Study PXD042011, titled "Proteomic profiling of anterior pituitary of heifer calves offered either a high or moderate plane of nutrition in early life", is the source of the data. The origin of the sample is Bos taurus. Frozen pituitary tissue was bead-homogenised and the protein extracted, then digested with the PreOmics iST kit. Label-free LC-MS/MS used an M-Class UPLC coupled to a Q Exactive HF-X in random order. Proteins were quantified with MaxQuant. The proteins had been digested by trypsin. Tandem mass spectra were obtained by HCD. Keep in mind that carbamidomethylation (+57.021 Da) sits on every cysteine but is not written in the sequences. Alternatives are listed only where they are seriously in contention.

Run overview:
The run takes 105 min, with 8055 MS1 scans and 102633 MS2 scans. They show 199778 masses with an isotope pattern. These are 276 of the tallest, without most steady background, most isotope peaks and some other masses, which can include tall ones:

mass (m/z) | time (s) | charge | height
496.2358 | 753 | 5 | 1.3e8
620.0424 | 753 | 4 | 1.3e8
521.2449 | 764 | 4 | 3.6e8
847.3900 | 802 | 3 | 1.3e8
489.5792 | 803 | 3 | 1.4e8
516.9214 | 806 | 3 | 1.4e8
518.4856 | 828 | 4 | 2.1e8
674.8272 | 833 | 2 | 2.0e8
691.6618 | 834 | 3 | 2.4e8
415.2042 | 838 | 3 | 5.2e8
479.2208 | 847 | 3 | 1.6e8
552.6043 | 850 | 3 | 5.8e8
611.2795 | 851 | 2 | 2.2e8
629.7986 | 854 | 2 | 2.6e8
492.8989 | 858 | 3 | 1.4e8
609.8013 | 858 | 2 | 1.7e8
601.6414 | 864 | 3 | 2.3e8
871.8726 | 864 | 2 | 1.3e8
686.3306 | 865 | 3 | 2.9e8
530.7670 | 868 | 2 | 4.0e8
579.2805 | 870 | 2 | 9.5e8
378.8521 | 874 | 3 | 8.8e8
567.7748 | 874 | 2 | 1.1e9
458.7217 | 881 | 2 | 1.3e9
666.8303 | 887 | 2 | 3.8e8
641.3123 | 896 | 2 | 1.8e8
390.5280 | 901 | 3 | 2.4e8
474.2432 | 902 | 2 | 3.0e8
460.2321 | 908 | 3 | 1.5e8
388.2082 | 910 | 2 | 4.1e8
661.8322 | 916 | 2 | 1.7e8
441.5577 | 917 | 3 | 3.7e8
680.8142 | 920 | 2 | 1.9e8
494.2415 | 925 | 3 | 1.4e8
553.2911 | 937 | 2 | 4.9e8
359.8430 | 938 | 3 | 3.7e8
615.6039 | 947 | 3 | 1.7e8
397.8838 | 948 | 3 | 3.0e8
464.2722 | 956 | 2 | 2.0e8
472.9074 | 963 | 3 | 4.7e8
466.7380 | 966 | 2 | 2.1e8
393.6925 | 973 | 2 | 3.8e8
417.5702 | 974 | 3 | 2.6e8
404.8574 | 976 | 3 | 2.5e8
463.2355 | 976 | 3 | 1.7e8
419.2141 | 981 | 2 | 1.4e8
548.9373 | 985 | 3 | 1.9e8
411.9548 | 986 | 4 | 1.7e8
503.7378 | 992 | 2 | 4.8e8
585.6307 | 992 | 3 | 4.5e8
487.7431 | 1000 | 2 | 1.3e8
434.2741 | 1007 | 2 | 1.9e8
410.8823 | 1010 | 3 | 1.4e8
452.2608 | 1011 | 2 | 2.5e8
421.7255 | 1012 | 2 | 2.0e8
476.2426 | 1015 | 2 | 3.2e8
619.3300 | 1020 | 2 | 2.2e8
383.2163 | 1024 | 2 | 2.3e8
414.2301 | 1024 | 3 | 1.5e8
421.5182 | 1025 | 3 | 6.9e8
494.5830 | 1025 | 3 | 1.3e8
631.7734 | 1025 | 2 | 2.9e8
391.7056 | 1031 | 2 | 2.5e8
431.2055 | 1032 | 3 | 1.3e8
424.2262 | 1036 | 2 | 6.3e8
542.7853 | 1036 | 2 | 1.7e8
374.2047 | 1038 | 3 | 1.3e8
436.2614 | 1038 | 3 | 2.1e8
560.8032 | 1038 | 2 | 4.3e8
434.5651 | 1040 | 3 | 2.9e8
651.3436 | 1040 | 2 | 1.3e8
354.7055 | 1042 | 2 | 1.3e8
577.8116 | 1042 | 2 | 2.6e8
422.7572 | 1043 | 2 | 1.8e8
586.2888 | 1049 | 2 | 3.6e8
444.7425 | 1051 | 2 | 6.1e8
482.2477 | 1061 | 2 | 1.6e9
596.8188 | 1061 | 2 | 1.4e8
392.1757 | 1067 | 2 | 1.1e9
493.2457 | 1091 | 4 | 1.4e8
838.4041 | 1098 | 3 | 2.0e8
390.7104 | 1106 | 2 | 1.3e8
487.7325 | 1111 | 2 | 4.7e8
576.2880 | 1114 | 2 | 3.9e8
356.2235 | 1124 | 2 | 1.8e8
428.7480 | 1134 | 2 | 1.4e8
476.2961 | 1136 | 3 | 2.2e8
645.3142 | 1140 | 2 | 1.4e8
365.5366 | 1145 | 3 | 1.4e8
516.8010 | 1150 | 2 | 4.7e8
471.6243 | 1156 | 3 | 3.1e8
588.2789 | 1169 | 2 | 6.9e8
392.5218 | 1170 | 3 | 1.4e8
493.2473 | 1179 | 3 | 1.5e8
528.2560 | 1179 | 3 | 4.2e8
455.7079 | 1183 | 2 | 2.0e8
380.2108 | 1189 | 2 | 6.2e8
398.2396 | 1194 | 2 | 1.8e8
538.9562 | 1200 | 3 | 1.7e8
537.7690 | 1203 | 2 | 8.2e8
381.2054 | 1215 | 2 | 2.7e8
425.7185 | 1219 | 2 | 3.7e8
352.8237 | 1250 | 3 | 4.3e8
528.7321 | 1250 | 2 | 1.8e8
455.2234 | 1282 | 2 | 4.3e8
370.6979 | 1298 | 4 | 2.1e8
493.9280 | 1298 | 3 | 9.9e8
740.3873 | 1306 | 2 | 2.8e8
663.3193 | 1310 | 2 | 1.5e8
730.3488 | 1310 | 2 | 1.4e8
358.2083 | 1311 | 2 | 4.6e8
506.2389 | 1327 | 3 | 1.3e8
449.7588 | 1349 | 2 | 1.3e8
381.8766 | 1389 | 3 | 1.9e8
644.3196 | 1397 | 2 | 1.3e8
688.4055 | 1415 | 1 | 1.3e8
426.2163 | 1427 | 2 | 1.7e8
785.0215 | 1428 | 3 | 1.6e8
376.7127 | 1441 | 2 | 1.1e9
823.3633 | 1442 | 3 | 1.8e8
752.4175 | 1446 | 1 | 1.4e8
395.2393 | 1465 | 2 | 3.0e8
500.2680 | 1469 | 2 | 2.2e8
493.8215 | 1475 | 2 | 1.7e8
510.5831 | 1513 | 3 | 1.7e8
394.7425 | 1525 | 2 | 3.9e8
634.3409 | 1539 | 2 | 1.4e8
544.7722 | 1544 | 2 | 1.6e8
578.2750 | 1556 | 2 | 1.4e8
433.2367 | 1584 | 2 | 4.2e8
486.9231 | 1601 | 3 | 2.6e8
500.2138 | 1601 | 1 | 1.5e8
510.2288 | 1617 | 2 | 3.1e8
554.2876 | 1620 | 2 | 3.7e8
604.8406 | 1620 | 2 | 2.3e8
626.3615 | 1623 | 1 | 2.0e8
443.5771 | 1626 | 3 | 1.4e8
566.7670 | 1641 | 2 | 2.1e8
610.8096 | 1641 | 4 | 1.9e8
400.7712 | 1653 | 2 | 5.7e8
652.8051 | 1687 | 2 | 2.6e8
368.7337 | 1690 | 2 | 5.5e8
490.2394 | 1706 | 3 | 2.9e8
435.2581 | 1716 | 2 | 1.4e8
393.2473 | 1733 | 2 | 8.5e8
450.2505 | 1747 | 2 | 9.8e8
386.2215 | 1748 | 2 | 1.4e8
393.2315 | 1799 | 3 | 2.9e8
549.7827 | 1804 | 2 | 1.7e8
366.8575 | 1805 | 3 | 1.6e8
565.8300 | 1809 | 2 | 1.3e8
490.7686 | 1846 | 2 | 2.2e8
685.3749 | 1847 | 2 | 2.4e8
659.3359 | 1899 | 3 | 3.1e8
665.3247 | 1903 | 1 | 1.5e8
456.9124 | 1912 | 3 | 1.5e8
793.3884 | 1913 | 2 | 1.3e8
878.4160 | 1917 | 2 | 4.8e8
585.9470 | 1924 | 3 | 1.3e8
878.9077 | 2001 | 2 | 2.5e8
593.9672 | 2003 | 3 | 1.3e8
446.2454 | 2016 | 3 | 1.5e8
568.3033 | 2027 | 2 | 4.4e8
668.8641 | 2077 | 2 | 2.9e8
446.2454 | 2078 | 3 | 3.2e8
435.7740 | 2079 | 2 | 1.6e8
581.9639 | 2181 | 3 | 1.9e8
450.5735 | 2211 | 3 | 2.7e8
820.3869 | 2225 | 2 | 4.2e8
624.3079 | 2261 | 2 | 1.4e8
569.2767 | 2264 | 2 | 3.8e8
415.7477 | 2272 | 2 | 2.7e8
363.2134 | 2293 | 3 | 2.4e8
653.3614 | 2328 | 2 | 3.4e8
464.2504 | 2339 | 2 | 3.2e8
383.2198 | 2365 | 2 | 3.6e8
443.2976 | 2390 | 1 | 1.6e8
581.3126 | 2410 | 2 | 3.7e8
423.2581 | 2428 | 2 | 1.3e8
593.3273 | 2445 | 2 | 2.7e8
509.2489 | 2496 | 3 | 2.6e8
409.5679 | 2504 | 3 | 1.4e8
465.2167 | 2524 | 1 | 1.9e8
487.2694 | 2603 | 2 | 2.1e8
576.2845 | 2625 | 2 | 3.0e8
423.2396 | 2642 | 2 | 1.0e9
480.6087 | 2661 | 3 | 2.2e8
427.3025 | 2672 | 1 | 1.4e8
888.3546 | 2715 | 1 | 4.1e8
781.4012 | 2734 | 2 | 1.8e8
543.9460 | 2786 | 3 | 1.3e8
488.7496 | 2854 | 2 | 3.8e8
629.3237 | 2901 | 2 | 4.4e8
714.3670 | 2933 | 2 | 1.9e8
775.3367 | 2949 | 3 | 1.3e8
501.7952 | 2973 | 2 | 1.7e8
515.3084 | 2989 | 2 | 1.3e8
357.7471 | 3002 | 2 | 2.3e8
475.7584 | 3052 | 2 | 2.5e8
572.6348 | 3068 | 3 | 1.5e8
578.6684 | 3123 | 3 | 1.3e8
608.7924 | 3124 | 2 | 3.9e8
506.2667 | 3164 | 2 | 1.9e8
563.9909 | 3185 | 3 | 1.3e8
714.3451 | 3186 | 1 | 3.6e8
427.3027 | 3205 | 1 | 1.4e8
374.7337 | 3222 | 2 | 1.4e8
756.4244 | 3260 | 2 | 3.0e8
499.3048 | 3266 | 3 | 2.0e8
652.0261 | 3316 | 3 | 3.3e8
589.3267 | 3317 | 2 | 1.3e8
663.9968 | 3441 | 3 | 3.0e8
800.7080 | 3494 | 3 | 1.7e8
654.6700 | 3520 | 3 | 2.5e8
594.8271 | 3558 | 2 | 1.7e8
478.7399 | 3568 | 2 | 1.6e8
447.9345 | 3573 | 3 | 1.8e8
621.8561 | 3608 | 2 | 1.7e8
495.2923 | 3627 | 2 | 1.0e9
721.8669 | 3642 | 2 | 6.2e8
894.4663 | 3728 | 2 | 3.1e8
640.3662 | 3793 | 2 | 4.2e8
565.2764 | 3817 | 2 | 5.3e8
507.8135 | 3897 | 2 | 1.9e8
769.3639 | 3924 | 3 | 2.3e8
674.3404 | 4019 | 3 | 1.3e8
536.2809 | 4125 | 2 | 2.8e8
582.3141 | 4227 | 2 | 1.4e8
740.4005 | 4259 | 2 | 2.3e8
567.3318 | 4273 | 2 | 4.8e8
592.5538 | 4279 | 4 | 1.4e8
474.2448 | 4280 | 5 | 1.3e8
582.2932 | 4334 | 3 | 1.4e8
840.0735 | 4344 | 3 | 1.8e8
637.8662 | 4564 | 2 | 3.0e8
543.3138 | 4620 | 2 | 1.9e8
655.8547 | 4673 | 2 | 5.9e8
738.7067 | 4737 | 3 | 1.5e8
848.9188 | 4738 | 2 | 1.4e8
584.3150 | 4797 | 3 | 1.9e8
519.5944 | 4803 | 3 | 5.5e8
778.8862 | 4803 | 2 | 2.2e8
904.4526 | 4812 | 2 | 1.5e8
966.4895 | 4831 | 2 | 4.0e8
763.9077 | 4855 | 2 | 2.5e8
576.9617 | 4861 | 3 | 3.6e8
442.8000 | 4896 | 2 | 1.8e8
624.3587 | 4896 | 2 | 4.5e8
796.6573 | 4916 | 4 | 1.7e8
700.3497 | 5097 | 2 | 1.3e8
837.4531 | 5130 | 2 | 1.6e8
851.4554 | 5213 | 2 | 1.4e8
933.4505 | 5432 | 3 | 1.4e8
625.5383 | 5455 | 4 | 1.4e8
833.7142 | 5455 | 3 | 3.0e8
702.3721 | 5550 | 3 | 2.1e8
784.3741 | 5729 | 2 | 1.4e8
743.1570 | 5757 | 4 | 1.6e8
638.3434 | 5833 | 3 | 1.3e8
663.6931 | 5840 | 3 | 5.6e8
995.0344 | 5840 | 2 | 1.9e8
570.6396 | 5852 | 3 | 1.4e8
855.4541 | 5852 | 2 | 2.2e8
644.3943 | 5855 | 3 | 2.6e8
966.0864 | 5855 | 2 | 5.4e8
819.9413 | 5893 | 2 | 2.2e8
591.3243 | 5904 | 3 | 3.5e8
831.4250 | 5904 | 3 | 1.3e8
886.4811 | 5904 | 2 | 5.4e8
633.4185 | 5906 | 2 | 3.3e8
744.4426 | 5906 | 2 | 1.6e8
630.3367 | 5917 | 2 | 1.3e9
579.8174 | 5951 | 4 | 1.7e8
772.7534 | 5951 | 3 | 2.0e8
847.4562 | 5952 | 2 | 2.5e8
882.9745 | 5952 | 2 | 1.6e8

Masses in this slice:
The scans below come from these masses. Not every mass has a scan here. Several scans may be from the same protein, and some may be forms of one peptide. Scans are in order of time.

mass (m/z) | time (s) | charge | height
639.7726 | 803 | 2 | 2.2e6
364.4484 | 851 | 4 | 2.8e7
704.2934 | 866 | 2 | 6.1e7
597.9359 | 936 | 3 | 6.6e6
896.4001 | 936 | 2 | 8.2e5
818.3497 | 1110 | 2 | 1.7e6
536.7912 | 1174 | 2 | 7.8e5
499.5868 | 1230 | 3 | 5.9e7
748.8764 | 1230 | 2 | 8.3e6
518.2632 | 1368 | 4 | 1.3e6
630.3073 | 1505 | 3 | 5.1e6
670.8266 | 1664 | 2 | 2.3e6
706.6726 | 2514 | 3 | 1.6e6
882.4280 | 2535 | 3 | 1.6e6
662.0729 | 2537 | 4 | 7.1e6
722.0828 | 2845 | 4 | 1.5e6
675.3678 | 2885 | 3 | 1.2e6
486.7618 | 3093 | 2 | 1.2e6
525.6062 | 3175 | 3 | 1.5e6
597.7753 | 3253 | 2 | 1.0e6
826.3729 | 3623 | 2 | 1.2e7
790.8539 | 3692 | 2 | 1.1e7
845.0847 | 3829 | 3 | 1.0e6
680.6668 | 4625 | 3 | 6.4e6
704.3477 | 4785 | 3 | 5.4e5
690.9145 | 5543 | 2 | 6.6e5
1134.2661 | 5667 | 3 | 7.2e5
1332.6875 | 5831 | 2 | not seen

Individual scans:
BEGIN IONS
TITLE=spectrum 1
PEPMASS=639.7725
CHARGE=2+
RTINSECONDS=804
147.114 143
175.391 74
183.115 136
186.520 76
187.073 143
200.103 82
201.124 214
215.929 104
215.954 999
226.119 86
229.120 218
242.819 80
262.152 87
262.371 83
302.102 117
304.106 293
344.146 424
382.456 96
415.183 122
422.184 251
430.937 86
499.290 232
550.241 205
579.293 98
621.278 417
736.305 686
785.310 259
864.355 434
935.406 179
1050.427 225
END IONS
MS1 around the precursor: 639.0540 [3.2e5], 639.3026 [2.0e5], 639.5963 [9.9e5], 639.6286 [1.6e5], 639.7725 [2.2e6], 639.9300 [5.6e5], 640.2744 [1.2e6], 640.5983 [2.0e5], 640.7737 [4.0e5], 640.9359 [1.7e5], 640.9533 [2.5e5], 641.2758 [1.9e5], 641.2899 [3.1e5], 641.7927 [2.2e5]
Peak labels: {"187.073": "internal DA", "200.103": "internal AQ", "201.124": "a2", "229.120": "b2", "262.152": "y2", "302.102": "internal DDA", "344.146": "b3", "415.183": "b4", "422.184": "y3", "550.241": "y4", "621.278": "y5", "736.305": "y6", "864.355": "y7", "935.406": "y8", "1050.427": "y9"}
Peptide call: LDDAQDAQCSR
Est. probability: 99%

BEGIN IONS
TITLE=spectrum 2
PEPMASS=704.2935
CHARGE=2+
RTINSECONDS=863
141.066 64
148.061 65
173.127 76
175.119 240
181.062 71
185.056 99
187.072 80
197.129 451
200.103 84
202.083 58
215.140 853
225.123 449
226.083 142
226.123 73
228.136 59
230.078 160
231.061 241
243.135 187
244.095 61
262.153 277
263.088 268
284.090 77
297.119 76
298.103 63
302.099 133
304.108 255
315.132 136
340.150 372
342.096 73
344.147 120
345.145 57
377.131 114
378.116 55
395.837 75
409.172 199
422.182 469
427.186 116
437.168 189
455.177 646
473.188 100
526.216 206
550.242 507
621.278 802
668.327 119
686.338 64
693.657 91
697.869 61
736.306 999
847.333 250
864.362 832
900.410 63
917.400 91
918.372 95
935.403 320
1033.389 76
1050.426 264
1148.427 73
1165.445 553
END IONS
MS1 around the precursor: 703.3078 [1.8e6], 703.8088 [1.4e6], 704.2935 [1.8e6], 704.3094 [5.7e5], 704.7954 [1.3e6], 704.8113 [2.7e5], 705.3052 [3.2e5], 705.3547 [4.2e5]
Compared with scan 1, the neutral mass is about 129.04 Da heavier. Recurring here: that scan's y2, y3, y4, y5, y6, y7, y8 and y9. Moved by the same mass: that scan's b3 to 473.188 (b4 here).
Peak labels: {"175.119": "y1", "187.072": "internal DA", "200.103": "internal AQ", "215.140": "a2", "225.123": "b2-H2O", "231.061": "internal DD", "243.135": "b2", "244.095": "internal QD", "262.153": "y2", "302.099": "internal DDA", "315.132": "internal DAQ", "340.150": "b3-H2O", "344.147": "internal LDD", "422.182": "y3", "455.177": "b4-H2O", "473.188": "b4", "526.216": "b5-H2O", "550.242": "y4", "621.278": "y5", "736.306": "y6", "847.333": "y7-NH3", "864.362": "y7", "917.400": "y8-H2O", "918.372": "y8-NH3", "935.403": "y8", "1033.389": "y9-NH3", "1050.426": "y9", "1148.427": "y10-NH3", "1165.445": "y10"}
Peptide call: ELDDAQDAQCSR
Est. probability: 99%

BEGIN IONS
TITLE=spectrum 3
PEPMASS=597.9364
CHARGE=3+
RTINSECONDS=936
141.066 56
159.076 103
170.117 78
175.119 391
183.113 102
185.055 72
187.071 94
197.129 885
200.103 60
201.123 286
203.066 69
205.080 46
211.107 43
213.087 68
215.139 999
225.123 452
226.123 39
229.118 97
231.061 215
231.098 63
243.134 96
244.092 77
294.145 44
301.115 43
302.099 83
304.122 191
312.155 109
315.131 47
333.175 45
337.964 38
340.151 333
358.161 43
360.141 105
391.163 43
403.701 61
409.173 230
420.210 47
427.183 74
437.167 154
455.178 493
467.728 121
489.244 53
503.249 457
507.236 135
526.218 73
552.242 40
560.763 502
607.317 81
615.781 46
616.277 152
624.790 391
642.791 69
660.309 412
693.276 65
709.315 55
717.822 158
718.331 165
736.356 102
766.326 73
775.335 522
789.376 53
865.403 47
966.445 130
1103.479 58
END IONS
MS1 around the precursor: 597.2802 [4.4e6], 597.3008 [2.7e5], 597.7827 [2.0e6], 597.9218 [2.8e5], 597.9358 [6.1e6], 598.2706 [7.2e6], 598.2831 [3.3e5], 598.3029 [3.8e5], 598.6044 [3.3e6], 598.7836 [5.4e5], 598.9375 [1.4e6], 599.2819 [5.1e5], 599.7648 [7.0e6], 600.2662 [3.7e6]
Peak labels: {"159.076": "internal DA-CO", "175.119": "y1", "187.071": "internal DA", "200.103": "internal AQ", "201.123": "internal LD-CO", "203.066": "internal DD-CO", "215.139": "a2", "225.123": "b2-H2O", "229.118": "internal LD", "231.061": "internal DD", "243.134": "b2", "244.092": "internal QD", "302.099": "internal DDA", "315.131": "internal DAQ", "340.151": "b3-H2O", "358.161": "b3", "403.701": "y6²⁺", "455.178": "b4-H2O", "467.728": "y7²⁺", "503.249": "y8²⁺", "526.218": "b5-H2O", "552.242": "y9-NH3²⁺", "560.763": "y9²⁺", "615.781": "y10-H2O²⁺", "616.277": "y10-NH3²⁺", "624.790": "y10²⁺", "660.309": "y11²⁺", "709.315": "y12-NH3²⁺", "717.822": "y12²⁺", "766.326": "y13-H2O²⁺", "775.335": "y13²⁺", "1103.479": "y9-NH3"}
Peptide call: ELDDAQDAQCSRVER
Est. probability: 99%

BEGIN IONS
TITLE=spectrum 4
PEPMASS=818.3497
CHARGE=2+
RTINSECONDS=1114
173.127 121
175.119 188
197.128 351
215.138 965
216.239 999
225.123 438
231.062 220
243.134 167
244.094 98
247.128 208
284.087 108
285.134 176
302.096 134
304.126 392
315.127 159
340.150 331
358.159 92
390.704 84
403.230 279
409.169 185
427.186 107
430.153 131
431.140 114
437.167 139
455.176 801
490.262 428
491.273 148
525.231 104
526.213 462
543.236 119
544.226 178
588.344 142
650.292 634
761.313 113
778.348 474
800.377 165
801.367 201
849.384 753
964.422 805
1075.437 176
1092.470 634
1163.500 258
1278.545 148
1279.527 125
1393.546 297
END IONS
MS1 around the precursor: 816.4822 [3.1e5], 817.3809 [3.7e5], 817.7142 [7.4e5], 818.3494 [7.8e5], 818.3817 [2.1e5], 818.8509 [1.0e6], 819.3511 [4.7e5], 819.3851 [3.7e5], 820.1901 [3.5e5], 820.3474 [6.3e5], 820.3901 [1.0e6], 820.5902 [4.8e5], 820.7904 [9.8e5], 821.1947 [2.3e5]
Compared with scan 2, this peptide measures about 228.11 Da heavier. The peaks in common include scan 2's b2. Shifted by that mass: scan 2's y1 to 403.230 (y3 here), y2 to 490.262 (y4 here), y3 to 650.292 (y5 here), y4 to 778.348 (y6 here), y5 to 849.384 (y7 here).
Peak labels: {"215.138": "a2", "225.123": "b2-H2O", "231.062": "internal DD", "243.134": "b2", "244.094": "internal QD", "247.128": "y2", "302.096": "internal DDA", "315.127": "internal DAQ", "340.150": "b3-H2O", "358.159": "b3", "403.230": "y3", "430.153": "internal DDAQ", "455.176": "b4-H2O", "490.262": "y4", "526.213": "b5-H2O", "544.226": "b5", "650.292": "y5", "761.313": "y6-NH3", "778.348": "y6", "849.384": "y7", "964.422": "y8", "1075.437": "y9-NH3", "1092.470": "y9", "1163.500": "y10", "1278.545": "y11", "1393.546": "y12"}
Peptide call: ELDDAQDAQCSRVE
Est. probability: 99%

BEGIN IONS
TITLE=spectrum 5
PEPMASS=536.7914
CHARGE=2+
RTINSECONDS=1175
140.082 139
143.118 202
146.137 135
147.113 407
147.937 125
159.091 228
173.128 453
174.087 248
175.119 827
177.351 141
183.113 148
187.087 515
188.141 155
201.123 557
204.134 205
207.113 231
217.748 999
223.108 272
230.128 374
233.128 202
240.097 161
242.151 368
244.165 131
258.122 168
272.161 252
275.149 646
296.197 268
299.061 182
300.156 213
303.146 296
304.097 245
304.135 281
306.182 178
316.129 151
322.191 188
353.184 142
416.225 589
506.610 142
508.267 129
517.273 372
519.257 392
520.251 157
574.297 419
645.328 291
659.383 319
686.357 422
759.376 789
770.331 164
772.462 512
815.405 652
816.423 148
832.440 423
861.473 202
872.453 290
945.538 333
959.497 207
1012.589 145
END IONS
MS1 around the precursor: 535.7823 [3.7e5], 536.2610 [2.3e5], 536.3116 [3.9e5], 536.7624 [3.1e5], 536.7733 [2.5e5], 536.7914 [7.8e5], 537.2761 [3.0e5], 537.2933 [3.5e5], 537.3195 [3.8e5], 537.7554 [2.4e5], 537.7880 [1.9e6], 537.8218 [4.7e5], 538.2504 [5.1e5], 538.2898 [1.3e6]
Peak labels: {"173.128": "a2", "175.119": "y1", "183.113": "b2-H2O", "201.123": "b2", "296.197": "b3-H2O", "416.225": "y4", "517.273": "y5", "645.328": "y6", "759.376": "y7", "872.453": "y8", "959.497": "y9"}
Peptide call: ISINQTPGSR
Est. probability: 99%

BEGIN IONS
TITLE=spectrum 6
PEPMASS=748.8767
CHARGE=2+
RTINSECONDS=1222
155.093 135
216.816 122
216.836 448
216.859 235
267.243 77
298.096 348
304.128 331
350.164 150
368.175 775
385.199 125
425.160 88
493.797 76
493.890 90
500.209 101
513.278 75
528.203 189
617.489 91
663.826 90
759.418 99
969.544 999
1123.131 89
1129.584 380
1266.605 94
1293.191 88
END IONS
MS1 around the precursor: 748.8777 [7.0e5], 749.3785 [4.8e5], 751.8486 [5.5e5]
Peak labels: {"298.096": "internal HC", "350.164": "b3-H2O", "368.175": "b3", "500.209": "a4", "513.278": "y4-NH3", "528.203": "b4", "759.418": "y6", "969.544": "y8", "1129.584": "y9"}
Peptide call: MVHCPIQTQVQR
Est. probability: 90%

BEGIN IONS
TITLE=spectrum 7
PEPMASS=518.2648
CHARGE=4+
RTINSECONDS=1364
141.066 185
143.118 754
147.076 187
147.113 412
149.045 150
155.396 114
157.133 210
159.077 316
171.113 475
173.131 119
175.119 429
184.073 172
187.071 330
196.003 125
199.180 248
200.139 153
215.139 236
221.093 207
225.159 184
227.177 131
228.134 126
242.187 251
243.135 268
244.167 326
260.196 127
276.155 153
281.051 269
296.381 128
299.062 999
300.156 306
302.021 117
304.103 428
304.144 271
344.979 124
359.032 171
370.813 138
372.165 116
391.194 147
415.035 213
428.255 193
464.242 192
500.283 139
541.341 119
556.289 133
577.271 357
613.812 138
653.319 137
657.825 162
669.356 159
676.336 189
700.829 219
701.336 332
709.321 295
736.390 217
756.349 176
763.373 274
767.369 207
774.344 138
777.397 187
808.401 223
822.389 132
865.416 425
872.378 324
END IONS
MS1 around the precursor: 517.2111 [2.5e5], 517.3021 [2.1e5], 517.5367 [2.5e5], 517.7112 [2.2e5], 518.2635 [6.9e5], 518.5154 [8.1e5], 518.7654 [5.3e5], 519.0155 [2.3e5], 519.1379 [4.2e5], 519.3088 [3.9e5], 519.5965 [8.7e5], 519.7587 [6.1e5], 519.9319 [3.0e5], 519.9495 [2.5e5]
Peak labels: {"175.119": "y1", "225.159": "b2-NH3", "242.187": "b2", "300.156": "y4²⁺", "428.255": "b4", "541.341": "b5", "556.289": "y8²⁺", "613.812": "y9²⁺", "700.829": "y11²⁺", "701.336": "y11²⁺ isotope", "756.349": "y12-H2O²⁺"}
Peptide call: LKGELESSDQVREHTWR
Est. probability: 90%

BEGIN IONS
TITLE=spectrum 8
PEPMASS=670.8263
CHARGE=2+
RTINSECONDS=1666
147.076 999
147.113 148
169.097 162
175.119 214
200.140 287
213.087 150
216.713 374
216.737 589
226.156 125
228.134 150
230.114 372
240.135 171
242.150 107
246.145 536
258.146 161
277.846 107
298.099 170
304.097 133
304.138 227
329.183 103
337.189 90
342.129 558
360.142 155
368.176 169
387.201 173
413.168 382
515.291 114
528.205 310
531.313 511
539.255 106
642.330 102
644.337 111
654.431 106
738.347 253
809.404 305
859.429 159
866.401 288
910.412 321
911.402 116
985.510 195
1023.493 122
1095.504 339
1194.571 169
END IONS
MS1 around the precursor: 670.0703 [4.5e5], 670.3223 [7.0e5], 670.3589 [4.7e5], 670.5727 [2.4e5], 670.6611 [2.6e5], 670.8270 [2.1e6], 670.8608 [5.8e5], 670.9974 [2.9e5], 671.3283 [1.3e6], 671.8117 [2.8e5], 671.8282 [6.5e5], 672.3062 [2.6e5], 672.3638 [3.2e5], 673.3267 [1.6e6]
Peak labels: {"147.076": "y1", "228.134": "y2-H2O", "246.145": "y2", "329.183": "internal TQV", "368.176": "b3", "528.205": "b4", "539.255": "b9-H2O²⁺", "738.347": "b6", "866.401": "b7", "1095.504": "b9", "1194.571": "b10"}
Peptide call: MVHCPIQTQVQ
Est. probability: 99%

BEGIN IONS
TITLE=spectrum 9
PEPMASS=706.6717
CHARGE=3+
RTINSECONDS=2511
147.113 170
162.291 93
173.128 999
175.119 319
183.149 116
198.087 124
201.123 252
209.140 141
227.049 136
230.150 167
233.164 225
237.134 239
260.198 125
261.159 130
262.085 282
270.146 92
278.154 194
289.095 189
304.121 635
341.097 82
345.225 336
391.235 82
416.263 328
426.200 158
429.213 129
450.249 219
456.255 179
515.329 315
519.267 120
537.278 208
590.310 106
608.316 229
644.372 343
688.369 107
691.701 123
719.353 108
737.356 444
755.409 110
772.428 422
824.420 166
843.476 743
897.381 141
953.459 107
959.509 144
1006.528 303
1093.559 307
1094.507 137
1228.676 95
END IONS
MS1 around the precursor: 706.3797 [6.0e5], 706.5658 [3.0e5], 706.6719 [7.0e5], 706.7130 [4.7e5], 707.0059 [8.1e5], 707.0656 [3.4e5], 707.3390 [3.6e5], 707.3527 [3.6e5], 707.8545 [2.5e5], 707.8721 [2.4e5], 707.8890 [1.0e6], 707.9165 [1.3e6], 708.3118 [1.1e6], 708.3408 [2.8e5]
Peak labels: {"175.119": "y1", "209.140": "a2", "237.134": "b2", "289.095": "internal CQ", "345.225": "y3", "416.263": "y4", "450.249": "b5", "515.329": "y5", "519.267": "b6-H2O", "537.278": "b6", "590.310": "b7-H2O", "608.316": "b7", "644.372": "y6", "719.353": "b8-H2O", "737.356": "b8", "755.409": "y7-NH3", "772.428": "y7", "843.476": "y8", "897.381": "b9", "1006.528": "y9", "1093.559": "y10"}
Peptide call: HVAAASAECQSYAQEVAGLR
Est. probability: 99%

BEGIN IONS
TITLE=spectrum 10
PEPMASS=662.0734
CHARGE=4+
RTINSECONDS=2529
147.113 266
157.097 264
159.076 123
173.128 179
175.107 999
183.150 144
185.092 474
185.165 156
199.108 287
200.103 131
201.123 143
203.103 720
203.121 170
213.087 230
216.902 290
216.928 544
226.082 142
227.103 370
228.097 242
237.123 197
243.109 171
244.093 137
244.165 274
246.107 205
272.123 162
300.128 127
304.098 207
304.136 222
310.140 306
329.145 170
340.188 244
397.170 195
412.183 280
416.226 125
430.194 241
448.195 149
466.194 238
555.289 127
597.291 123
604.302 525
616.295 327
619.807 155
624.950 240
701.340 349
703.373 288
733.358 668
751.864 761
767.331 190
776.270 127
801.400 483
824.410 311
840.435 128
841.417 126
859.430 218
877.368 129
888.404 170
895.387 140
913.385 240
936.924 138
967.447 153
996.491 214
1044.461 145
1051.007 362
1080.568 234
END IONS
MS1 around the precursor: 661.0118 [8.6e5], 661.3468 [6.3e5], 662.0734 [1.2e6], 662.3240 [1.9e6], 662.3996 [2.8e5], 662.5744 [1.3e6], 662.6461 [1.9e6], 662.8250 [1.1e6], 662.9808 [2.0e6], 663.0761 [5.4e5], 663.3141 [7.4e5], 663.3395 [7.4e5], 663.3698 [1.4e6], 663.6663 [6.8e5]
Peak labels: {"147.113": "y1", "159.076": "internal GT", "173.128": "internal SL-CO", "175.107": "a2", "185.092": "b2-H2O", "199.108": "internal TP", "201.123": "internal SL", "203.103": "b2", "213.087": "internal PD", "227.103": "internal PE", "228.097": "internal TSG-H2O", "244.093": "internal QD", "246.107": "internal TSG", "272.123": "b3-H2O", "310.140": "internal PPD", "329.145": "b4-H2O", "397.170": "internal PPDS", "430.194": "b5-H2O", "555.289": "y9²⁺", "597.291": "internal PPDSSL", "616.295": "y5", "619.807": "y10²⁺", "701.340": "y11²⁺", "733.358": "y19³⁺", "751.864": "y12²⁺", "801.400": "y13²⁺", "841.417": "y7-H2O", "859.430": "y7", "913.385": "b10-H2O", "996.491": "y8", "1051.007": "y18²⁺"}
Peptide call: TTSGTPPDSSLVTYELHSRPEQDK
Est. probability: 99%
Probably mixed in: IPEIDSSDMSAHVTSPSGR, charge 3, m/z 662.65; its peaks: b3 340.188, y4 416.226, y6 604.302, y7 703.373, y8 840.435

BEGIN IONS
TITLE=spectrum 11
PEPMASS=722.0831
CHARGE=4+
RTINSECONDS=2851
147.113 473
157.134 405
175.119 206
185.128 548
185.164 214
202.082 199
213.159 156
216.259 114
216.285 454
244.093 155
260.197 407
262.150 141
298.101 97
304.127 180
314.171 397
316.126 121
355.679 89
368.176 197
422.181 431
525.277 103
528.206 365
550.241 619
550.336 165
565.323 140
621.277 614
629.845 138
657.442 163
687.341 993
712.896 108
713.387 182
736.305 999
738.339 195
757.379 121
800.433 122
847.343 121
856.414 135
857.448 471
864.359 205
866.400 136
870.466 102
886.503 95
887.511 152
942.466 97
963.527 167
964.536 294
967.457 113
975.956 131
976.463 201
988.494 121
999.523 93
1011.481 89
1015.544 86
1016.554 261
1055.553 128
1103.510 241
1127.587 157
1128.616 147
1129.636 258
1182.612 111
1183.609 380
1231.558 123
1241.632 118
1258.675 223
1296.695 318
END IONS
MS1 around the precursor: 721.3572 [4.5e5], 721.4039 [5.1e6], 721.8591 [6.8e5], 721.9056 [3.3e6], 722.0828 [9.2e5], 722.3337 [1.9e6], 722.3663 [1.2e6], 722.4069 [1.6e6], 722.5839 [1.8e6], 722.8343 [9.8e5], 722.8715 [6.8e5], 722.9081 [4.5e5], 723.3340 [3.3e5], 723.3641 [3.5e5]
Against scan 2, the neutral mass is about 1477.73 Da heavier. Recurring here: that scan's y1, y2, y3, y4, y5, y6 and y7.
Peak labels: {"175.119": "y1", "262.150": "y2", "304.127": "b5-H2O²⁺", "368.176": "b3", "422.181": "y3", "528.206": "b4", "550.241": "y4", "621.277": "y5", "736.305": "y6", "738.339": "b6", "847.343": "y7-NH3", "864.359": "y7", "866.400": "b7", "967.457": "b8", "975.956": "b16²⁺", "976.463": "b16²⁺ isotope", "1011.481": "b17²⁺"}
Peptide call: MVHCPIQTQVQRELDDAQDAQCSR
Est. probability: 99%
Probably mixed in: VLQDMGLPTGAEGR, charge 2, m/z 722.36; its peaks: b2 213.159, y7 687.341, y9 857.448, y10 988.494, y11 1103.510

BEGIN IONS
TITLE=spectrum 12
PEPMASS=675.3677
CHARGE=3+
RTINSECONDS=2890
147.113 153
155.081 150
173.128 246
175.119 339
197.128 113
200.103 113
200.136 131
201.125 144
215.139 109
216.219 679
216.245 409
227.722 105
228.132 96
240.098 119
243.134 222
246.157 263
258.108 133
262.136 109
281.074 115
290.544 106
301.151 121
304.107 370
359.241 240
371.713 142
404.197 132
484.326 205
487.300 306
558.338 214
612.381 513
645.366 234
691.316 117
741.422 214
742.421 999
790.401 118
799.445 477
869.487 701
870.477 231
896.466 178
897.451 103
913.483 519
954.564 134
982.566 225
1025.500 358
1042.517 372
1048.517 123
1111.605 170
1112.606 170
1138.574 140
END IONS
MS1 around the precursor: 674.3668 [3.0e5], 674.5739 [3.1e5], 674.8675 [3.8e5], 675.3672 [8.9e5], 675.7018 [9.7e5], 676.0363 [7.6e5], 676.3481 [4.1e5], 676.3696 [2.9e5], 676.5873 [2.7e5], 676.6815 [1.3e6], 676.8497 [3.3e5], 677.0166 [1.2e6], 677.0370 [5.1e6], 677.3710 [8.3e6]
Peak labels: {"155.081": "internal GP", "175.119": "y1", "197.128": "internal TL-H2O", "200.103": "internal AQ", "215.139": "internal TL", "240.098": "internal QE-H2O", "243.134": "internal LE", "246.157": "y2", "258.108": "internal QE", "359.241": "y3", "371.713": "y7²⁺", "484.326": "b4", "487.300": "y4", "558.338": "y5", "612.381": "b5", "645.366": "y6", "741.422": "b6", "742.421": "y7", "799.445": "y8", "869.487": "b7", "896.466": "y9-NH3", "913.483": "y9", "982.566": "b8", "1025.500": "y10-NH3", "1042.517": "y10", "1111.605": "b9", "1112.606": "b9 isotope", "1138.574": "y11-NH3"}
Peptide call: IRTLQEQLENGPSAQLAR
Est. probability: 99%

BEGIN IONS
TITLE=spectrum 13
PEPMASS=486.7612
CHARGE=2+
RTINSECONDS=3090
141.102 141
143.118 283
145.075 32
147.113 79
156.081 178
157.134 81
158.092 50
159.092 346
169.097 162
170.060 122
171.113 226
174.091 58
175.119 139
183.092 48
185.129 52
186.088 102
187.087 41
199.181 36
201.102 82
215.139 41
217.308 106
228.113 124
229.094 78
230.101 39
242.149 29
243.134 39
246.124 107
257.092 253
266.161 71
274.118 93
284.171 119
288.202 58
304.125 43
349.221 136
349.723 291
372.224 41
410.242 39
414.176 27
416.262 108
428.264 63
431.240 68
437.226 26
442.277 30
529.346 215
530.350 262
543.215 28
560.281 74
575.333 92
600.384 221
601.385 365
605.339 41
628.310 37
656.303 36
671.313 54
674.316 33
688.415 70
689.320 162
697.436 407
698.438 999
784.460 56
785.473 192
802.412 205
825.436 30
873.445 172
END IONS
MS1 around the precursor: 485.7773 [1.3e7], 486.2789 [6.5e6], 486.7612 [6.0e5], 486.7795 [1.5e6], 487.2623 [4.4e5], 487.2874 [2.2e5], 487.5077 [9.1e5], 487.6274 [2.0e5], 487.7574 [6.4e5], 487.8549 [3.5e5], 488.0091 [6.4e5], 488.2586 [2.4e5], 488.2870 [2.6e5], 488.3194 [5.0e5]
Peak labels: {"143.118": "a2", "147.113": "y1", "171.113": "b2", "266.161": "y2-H2O", "284.171": "y2", "431.240": "y3", "437.226": "y7²⁺", "560.281": "y4", "671.313": "y5-H2O", "689.320": "y5", "802.412": "y6", "873.445": "y7"}
Peptide call: VALEEFHK
Est. probability: 99%

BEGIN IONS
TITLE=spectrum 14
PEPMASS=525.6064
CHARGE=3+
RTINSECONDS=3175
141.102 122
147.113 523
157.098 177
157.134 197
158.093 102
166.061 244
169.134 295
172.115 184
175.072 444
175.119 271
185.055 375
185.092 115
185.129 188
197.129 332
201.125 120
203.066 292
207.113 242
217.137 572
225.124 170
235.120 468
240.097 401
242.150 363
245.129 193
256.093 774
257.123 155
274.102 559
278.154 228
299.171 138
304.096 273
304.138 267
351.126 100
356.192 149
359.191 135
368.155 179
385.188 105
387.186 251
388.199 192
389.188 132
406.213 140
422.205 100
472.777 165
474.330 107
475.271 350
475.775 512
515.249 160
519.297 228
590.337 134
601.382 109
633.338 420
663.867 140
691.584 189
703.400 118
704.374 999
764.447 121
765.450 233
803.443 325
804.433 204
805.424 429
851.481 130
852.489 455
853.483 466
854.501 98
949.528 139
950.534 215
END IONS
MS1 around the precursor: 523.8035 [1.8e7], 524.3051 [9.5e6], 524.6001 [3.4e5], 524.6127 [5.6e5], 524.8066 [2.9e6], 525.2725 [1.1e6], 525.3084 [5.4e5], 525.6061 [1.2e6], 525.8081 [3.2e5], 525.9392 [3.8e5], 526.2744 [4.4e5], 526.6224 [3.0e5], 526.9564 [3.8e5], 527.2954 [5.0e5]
Peak labels: nothing assigned
Peptide call: unassigned

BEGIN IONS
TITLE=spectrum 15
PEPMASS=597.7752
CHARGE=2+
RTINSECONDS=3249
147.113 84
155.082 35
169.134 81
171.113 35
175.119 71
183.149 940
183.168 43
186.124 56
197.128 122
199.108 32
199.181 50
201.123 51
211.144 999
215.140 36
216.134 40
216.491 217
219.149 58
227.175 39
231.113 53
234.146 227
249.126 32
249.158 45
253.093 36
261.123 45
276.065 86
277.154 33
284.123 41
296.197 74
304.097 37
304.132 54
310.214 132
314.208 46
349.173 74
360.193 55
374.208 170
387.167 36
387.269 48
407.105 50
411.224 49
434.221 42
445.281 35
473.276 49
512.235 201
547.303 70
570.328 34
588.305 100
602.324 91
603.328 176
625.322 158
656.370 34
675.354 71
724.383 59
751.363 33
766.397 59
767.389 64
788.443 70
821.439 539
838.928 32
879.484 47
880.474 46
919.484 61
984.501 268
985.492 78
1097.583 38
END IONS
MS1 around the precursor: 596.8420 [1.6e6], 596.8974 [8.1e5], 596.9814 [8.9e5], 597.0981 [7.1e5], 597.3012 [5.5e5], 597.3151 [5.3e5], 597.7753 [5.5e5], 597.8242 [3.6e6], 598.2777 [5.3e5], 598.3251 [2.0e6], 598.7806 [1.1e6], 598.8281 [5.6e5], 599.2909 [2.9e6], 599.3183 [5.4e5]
Peak labels: {"175.119": "y1", "276.065": "b2", "407.105": "b3", "434.221": "y3", "547.303": "y4", "675.354": "y5", "788.443": "y6", "919.484": "y7"}
Peptide call: DCMLQIVCR
Est. probability: 90%

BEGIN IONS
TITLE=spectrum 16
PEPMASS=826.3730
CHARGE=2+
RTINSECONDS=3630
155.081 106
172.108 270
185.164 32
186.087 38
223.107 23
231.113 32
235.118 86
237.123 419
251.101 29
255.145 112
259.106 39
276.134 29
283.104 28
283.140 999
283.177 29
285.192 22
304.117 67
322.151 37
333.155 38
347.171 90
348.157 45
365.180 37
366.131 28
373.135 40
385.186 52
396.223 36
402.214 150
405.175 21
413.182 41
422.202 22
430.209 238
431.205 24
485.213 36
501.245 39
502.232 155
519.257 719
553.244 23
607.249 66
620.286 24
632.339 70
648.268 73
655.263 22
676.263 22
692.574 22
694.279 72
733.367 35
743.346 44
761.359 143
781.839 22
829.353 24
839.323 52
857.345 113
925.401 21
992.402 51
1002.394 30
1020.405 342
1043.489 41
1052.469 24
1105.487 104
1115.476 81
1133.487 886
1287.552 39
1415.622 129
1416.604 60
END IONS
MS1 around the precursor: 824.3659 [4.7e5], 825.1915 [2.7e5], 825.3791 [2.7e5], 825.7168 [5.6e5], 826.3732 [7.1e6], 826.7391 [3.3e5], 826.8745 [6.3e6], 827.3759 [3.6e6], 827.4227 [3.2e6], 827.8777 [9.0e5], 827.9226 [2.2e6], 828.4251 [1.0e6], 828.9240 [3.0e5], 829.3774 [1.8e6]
Peak labels: {"155.081": "internal PG", "186.087": "internal GQ", "223.107": "internal SY-CO", "235.118": "internal PH", "237.123": "y2", "251.101": "internal SY", "276.134": "internal QF", "283.140": "internal PGQ", "322.151": "internal PHS", "333.155": "internal GQF", "347.171": "y3-H2O", "348.157": "y3-NH3", "365.180": "y3", "373.135": "b4", "396.223": "internal LPGQ", "405.175": "y4-NH3", "422.202": "y4", "430.209": "internal PGQF", "485.213": "internal PHSY", "502.232": "y5-NH3", "519.257": "y5", "607.249": "b6", "632.339": "y6", "676.263": "b7-H2O", "694.279": "b7", "761.359": "internal PHSYYL", "829.353": "a8", "839.323": "b8-H2O", "857.345": "b8", "1002.394": "b9-H2O", "1020.405": "b9", "1105.487": "a10", "1115.476": "b10-H2O", "1133.487": "b10", "1287.552": "b12", "1415.622": "b13"}
Peptide call: AGEDPHSYYLPGQFA
Est. probability: 99%

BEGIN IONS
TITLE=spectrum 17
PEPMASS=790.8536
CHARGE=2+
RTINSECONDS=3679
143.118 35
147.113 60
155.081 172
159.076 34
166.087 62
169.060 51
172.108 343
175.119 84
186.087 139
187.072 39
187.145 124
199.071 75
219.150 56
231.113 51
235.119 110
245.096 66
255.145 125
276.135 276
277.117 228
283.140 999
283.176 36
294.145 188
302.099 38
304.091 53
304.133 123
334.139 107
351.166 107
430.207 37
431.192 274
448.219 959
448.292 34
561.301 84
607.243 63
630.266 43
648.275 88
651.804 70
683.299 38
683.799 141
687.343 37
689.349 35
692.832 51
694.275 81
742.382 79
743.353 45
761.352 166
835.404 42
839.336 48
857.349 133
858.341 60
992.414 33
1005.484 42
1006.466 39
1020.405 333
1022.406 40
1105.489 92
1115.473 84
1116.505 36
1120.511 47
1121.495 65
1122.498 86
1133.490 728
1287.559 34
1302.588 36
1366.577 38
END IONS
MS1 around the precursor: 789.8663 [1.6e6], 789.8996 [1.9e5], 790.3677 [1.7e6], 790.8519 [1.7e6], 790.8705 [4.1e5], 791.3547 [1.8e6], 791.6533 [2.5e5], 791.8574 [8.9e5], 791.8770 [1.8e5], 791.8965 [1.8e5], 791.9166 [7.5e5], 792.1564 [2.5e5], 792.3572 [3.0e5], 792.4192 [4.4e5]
Against scan 16, the neutral mass is about 71.04 Da lighter. The peaks in common include that scan's b6, b7, b8, b9, b10 and b12. Moved by the same mass: that scan's y2 to 166.087 (y1 here), y3 to 294.145 (y2 here), y4 to 351.166 (y3 here), y5 to 448.219 (y4 here), y6 to 561.301 (y5 here).
Peak labels: {"155.081": "internal PG", "159.076": "internal GE-CO", "166.087": "y1", "169.060": "internal GE-H2O", "186.087": "internal GQ", "187.072": "internal GE", "235.119": "internal PH", "276.135": "y2-H2O", "277.117": "y2-NH3", "283.140": "internal PGQ", "294.145": "y2", "302.099": "internal GED", "334.139": "y3-NH3", "351.166": "y3", "430.207": "y4-H2O", "431.192": "y4-NH3", "448.219": "y4", "561.301": "y5", "607.243": "b6", "648.275": "internal PHSYY", "694.275": "b7", "839.336": "b8-H2O", "857.349": "b8", "992.414": "a9", "1020.405": "b9", "1105.489": "a10", "1115.473": "b10-H2O", "1133.490": "b10", "1287.559": "b12"}
Peptide call: AGEDPHSYYLPGQF
Est. probability: 99%

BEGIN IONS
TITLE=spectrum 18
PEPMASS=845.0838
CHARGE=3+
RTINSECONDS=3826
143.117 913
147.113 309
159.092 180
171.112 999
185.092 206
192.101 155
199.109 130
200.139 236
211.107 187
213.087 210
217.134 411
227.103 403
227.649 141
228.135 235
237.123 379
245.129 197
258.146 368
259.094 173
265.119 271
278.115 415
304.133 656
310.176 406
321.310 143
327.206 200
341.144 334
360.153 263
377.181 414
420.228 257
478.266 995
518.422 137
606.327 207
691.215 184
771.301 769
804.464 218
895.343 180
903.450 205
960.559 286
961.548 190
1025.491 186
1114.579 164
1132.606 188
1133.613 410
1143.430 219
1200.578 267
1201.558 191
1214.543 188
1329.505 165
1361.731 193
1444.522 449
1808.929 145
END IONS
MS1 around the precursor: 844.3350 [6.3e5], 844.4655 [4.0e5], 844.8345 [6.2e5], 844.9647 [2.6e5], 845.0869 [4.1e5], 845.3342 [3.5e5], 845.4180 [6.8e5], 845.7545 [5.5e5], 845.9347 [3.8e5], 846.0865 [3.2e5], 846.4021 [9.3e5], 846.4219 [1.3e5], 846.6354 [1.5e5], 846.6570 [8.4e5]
Peak labels: {"143.117": "a2", "147.113": "y1", "171.112": "b2", "258.146": "b3", "310.176": "y2", "327.206": "internal VVQ", "341.144": "internal PEN", "478.266": "y4", "606.327": "y5", "804.464": "y7", "960.559": "y9"}
Peptide call: AVSPENMITYSENHGVVVQPAYK
Est. probability: 90%

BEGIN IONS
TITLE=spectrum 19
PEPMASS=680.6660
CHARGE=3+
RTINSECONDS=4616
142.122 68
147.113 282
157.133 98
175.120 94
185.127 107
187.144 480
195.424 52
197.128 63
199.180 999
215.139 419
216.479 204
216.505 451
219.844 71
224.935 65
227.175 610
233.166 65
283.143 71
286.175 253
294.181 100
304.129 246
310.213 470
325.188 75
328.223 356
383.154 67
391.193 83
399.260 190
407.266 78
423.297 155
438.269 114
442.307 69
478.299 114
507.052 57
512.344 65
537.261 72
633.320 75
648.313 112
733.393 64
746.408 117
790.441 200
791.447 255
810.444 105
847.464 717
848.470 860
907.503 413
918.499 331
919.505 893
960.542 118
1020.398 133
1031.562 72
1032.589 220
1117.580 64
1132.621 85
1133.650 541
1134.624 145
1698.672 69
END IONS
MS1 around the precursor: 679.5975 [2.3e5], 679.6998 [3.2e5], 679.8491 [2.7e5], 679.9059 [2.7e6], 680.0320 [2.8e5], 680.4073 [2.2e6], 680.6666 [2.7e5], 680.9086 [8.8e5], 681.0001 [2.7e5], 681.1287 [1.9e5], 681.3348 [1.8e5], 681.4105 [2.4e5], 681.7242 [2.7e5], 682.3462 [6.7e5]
Against scan 16, the neutral mass is about 388.24 Da heavier. The peaks in common include scan 16's b9. Shifted by that mass: that scan's y4 to 810.444 (y7 here), y5 to 907.503 (y8 here).
Peak labels: {"147.113": "y1", "304.129": "b6²⁺", "407.266": "y3", "478.299": "y4", "810.444": "y7", "907.503": "y8", "1020.398": "b9"}
Peptide call: AGEDPHSYYLPGQFAFIK
Est. probability: 90%
Probably mixed in: IITLAGPTNAIFK, charge 2, m/z 679.91; its peaks: b2 227.175, y2 294.181, b3 328.223, b5 512.344, y7 790.441, y8 847.464, y9 918.499

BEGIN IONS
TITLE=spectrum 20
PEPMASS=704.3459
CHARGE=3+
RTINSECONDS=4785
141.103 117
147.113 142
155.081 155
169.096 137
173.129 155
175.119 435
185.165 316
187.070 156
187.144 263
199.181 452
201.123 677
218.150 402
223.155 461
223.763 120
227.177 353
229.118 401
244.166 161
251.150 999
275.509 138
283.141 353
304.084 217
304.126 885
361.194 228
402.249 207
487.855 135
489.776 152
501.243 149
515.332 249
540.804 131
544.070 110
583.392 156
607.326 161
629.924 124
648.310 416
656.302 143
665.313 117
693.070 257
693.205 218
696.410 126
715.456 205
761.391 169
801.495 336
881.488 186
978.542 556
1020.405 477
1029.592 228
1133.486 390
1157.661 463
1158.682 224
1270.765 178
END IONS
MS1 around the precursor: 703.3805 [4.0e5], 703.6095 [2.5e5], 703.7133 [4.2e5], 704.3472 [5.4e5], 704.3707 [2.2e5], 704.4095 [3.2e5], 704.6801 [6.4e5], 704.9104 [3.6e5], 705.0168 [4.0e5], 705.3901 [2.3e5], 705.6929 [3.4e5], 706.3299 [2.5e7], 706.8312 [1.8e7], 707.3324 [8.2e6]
Relative to scan 19, this peptide measures about 71.04 Da heavier. Recurring here: scan 19's b6²⁺ and b9. Moved by the same mass: scan 19's y1 to 218.150 (y2 here), y7 to 881.488 (y8 here), y8 to 978.542 (y9 here).
Peak labels: {"201.123": "y2-NH3", "218.150": "y2", "283.141": "internal PGQ", "304.126": "b6²⁺", "489.776": "y9²⁺", "501.243": "internal PGQFA", "648.310": "internal PGQFAF", "696.410": "y6", "881.488": "y8", "978.542": "y9", "1020.405": "b9", "1133.486": "b10"}
Peptide call: AGEDPHSYYLPGQFAFIKA
Est. probability: 90%

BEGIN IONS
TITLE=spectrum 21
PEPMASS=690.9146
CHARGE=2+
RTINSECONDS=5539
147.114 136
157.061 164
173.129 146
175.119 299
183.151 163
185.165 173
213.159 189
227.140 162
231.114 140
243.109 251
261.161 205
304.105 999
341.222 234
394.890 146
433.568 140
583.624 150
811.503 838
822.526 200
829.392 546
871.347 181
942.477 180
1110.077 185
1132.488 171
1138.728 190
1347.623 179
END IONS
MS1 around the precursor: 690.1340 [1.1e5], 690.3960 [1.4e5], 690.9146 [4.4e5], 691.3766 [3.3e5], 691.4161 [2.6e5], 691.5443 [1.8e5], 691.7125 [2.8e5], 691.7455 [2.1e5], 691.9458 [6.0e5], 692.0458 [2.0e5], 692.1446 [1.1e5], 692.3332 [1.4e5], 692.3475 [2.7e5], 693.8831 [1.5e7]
Peak labels: {"175.119": "y1", "243.109": "b2", "811.503": "y7", "1138.728": "y10"}
Peptide call: NQTLIPLLLEAR
Est. probability: 90%

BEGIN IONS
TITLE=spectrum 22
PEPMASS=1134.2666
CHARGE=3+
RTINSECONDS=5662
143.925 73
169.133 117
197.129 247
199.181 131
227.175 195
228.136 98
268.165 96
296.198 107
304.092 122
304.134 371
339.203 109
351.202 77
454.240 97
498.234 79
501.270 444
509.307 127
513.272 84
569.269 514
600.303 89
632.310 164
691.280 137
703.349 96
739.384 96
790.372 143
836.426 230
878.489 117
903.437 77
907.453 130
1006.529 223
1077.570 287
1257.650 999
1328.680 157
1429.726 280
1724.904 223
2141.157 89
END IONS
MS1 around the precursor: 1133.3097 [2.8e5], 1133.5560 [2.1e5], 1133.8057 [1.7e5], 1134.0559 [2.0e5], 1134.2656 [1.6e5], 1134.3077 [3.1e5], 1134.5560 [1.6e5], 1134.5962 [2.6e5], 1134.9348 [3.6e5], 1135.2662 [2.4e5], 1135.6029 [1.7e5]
Peak labels: {"169.133": "internal PV-CO", "197.129": "internal PV", "268.165": "internal PAV", "339.203": "internal APAV", "454.240": "internal PVWA", "498.234": "b4", "501.270": "y4", "509.307": "internal PAVAVA", "569.269": "b5", "632.310": "y5", "703.349": "y6", "790.372": "y7", "836.426": "b8", "907.453": "b9", "1006.529": "b10", "1077.570": "b11", "1257.650": "y12", "1328.680": "y13", "1429.726": "y14", "1724.904": "y17"}
Peptide call: DPVWAPAVAVAPTSVQSPVVTAPVATVSAMPQEK
Est. probability: 90%

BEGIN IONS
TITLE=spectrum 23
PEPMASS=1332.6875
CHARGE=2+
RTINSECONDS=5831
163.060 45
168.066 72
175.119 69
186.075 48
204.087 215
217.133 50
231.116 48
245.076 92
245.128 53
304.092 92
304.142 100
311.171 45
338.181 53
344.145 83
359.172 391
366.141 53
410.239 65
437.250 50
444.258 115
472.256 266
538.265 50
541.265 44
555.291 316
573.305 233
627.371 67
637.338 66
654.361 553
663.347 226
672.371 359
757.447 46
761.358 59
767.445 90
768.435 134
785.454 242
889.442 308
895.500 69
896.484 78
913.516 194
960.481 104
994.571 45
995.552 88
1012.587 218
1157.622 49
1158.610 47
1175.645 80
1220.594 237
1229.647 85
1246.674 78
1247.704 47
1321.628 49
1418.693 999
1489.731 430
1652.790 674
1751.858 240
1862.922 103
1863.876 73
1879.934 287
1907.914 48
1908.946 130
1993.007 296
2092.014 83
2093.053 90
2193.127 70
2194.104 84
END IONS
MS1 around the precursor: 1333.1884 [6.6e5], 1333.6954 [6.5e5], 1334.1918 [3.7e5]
Peak labels: {"175.119": "y1", "217.133": "a2", "245.128": "b2", "338.181": "y2", "359.172": "b3", "437.250": "y3", "444.258": "a4", "472.256": "b4", "555.291": "b5-H2O", "573.305": "b5", "654.361": "b6-H2O", "663.347": "y5", "672.371": "b6", "767.445": "b7-H2O", "768.435": "b7-NH3", "785.454": "b7", "889.442": "y7", "895.500": "b8-H2O", "896.484": "b8-NH3", "913.516": "b8", "960.481": "y8", "994.571": "b9-H2O", "995.552": "b9-NH3", "1012.587": "b9", "1157.622": "b10-H2O", "1158.610": "b10-NH3", "1175.645": "b10", "1220.594": "y10", "1229.647": "b11-NH3", "1246.674": "b11", "1321.628": "y11", "1418.693": "y12", "1489.731": "y13", "1652.790": "y14", "1751.858": "y15", "1862.922": "y16-NH3", "1879.934": "y16", "1993.007": "y17", "2193.127": "y19"}
Peptide call: PFNLTVIQVYAPTPYAPEPEVYR
Est. probability: 99%

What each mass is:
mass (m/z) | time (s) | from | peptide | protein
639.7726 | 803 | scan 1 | LDDAQDAQCSR | RARRES2
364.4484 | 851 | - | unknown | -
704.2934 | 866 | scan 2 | ELDDAQDAQCSR | RARRES2
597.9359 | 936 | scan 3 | ELDDAQDAQCSRVER | RARRES2
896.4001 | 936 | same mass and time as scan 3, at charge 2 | ELDDAQDAQCSRVER | RARRES2
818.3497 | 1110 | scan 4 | ELDDAQDAQCSRVE | RARRES2
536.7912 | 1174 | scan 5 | ISINQTPGSR | LMO7
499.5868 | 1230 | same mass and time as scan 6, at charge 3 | MVHCPIQTQVQR | RARRES2
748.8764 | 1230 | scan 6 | MVHCPIQTQVQR | RARRES2
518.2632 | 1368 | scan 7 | LKGELESSDQVREHTWR | RRBP1
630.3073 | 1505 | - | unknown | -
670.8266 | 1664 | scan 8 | MVHCPIQTQVQ | RARRES2
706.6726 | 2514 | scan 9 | HVAAASAECQSYAQEVAGLR | RRBP1
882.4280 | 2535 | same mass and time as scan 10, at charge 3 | TTSGTPPDSSLVTYELHSRPEQDK | DCTN2
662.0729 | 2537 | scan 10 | TTSGTPPDSSLVTYELHSRPEQDK | DCTN2
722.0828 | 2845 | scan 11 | MVHCPIQTQVQRELDDAQDAQCSR | RARRES2
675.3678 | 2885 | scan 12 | IRTLQEQLENGPSAQLAR | RRBP1
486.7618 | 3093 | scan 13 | VALEEFHK | RARRES2
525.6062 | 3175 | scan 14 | unknown | -
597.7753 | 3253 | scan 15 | DCMLQIVCR | Pleckstrin homology domain containing B2 (A0AAA9SE11)
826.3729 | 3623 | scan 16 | AGEDPHSYYLPGQFA | RARRES2
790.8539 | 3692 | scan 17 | AGEDPHSYYLPGQF | RARRES2
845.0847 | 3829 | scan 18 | AVSPENMITYSENHGVVVQPAYK | CD200
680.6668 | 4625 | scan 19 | AGEDPHSYYLPGQFAFIK | RARRES2
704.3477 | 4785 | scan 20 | AGEDPHSYYLPGQFAFIKA | RARRES2
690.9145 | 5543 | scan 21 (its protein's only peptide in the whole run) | NQTLIPLLLEAR | ANKRD22 (rests on one peptide)
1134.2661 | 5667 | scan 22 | DPVWAPAVAVAPTSVQSPVVTAPVATVSAMPQEK | RRBP1
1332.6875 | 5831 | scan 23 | PFNLTVIQVYAPTPYAPEPEVYR | BCNT2

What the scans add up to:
- Scans 1, 2, 3, 4, 6, 8, 11, 13, 16, 17, 19 and 20: 12 peptides of Retinoic acid receptor responder protein 2 (RARRES2, Q29RS5). These scans cover residues 32-39 and 114-159 of its 162 residues.
- Scans 7, 9, 12 and 22: 4 peptides of Ribosome binding protein 1 (RRBP1, F1MDC1). These scans cover residues 98-131, 932-949, 1333-1349 and 1357-1376 of its 1551 residues.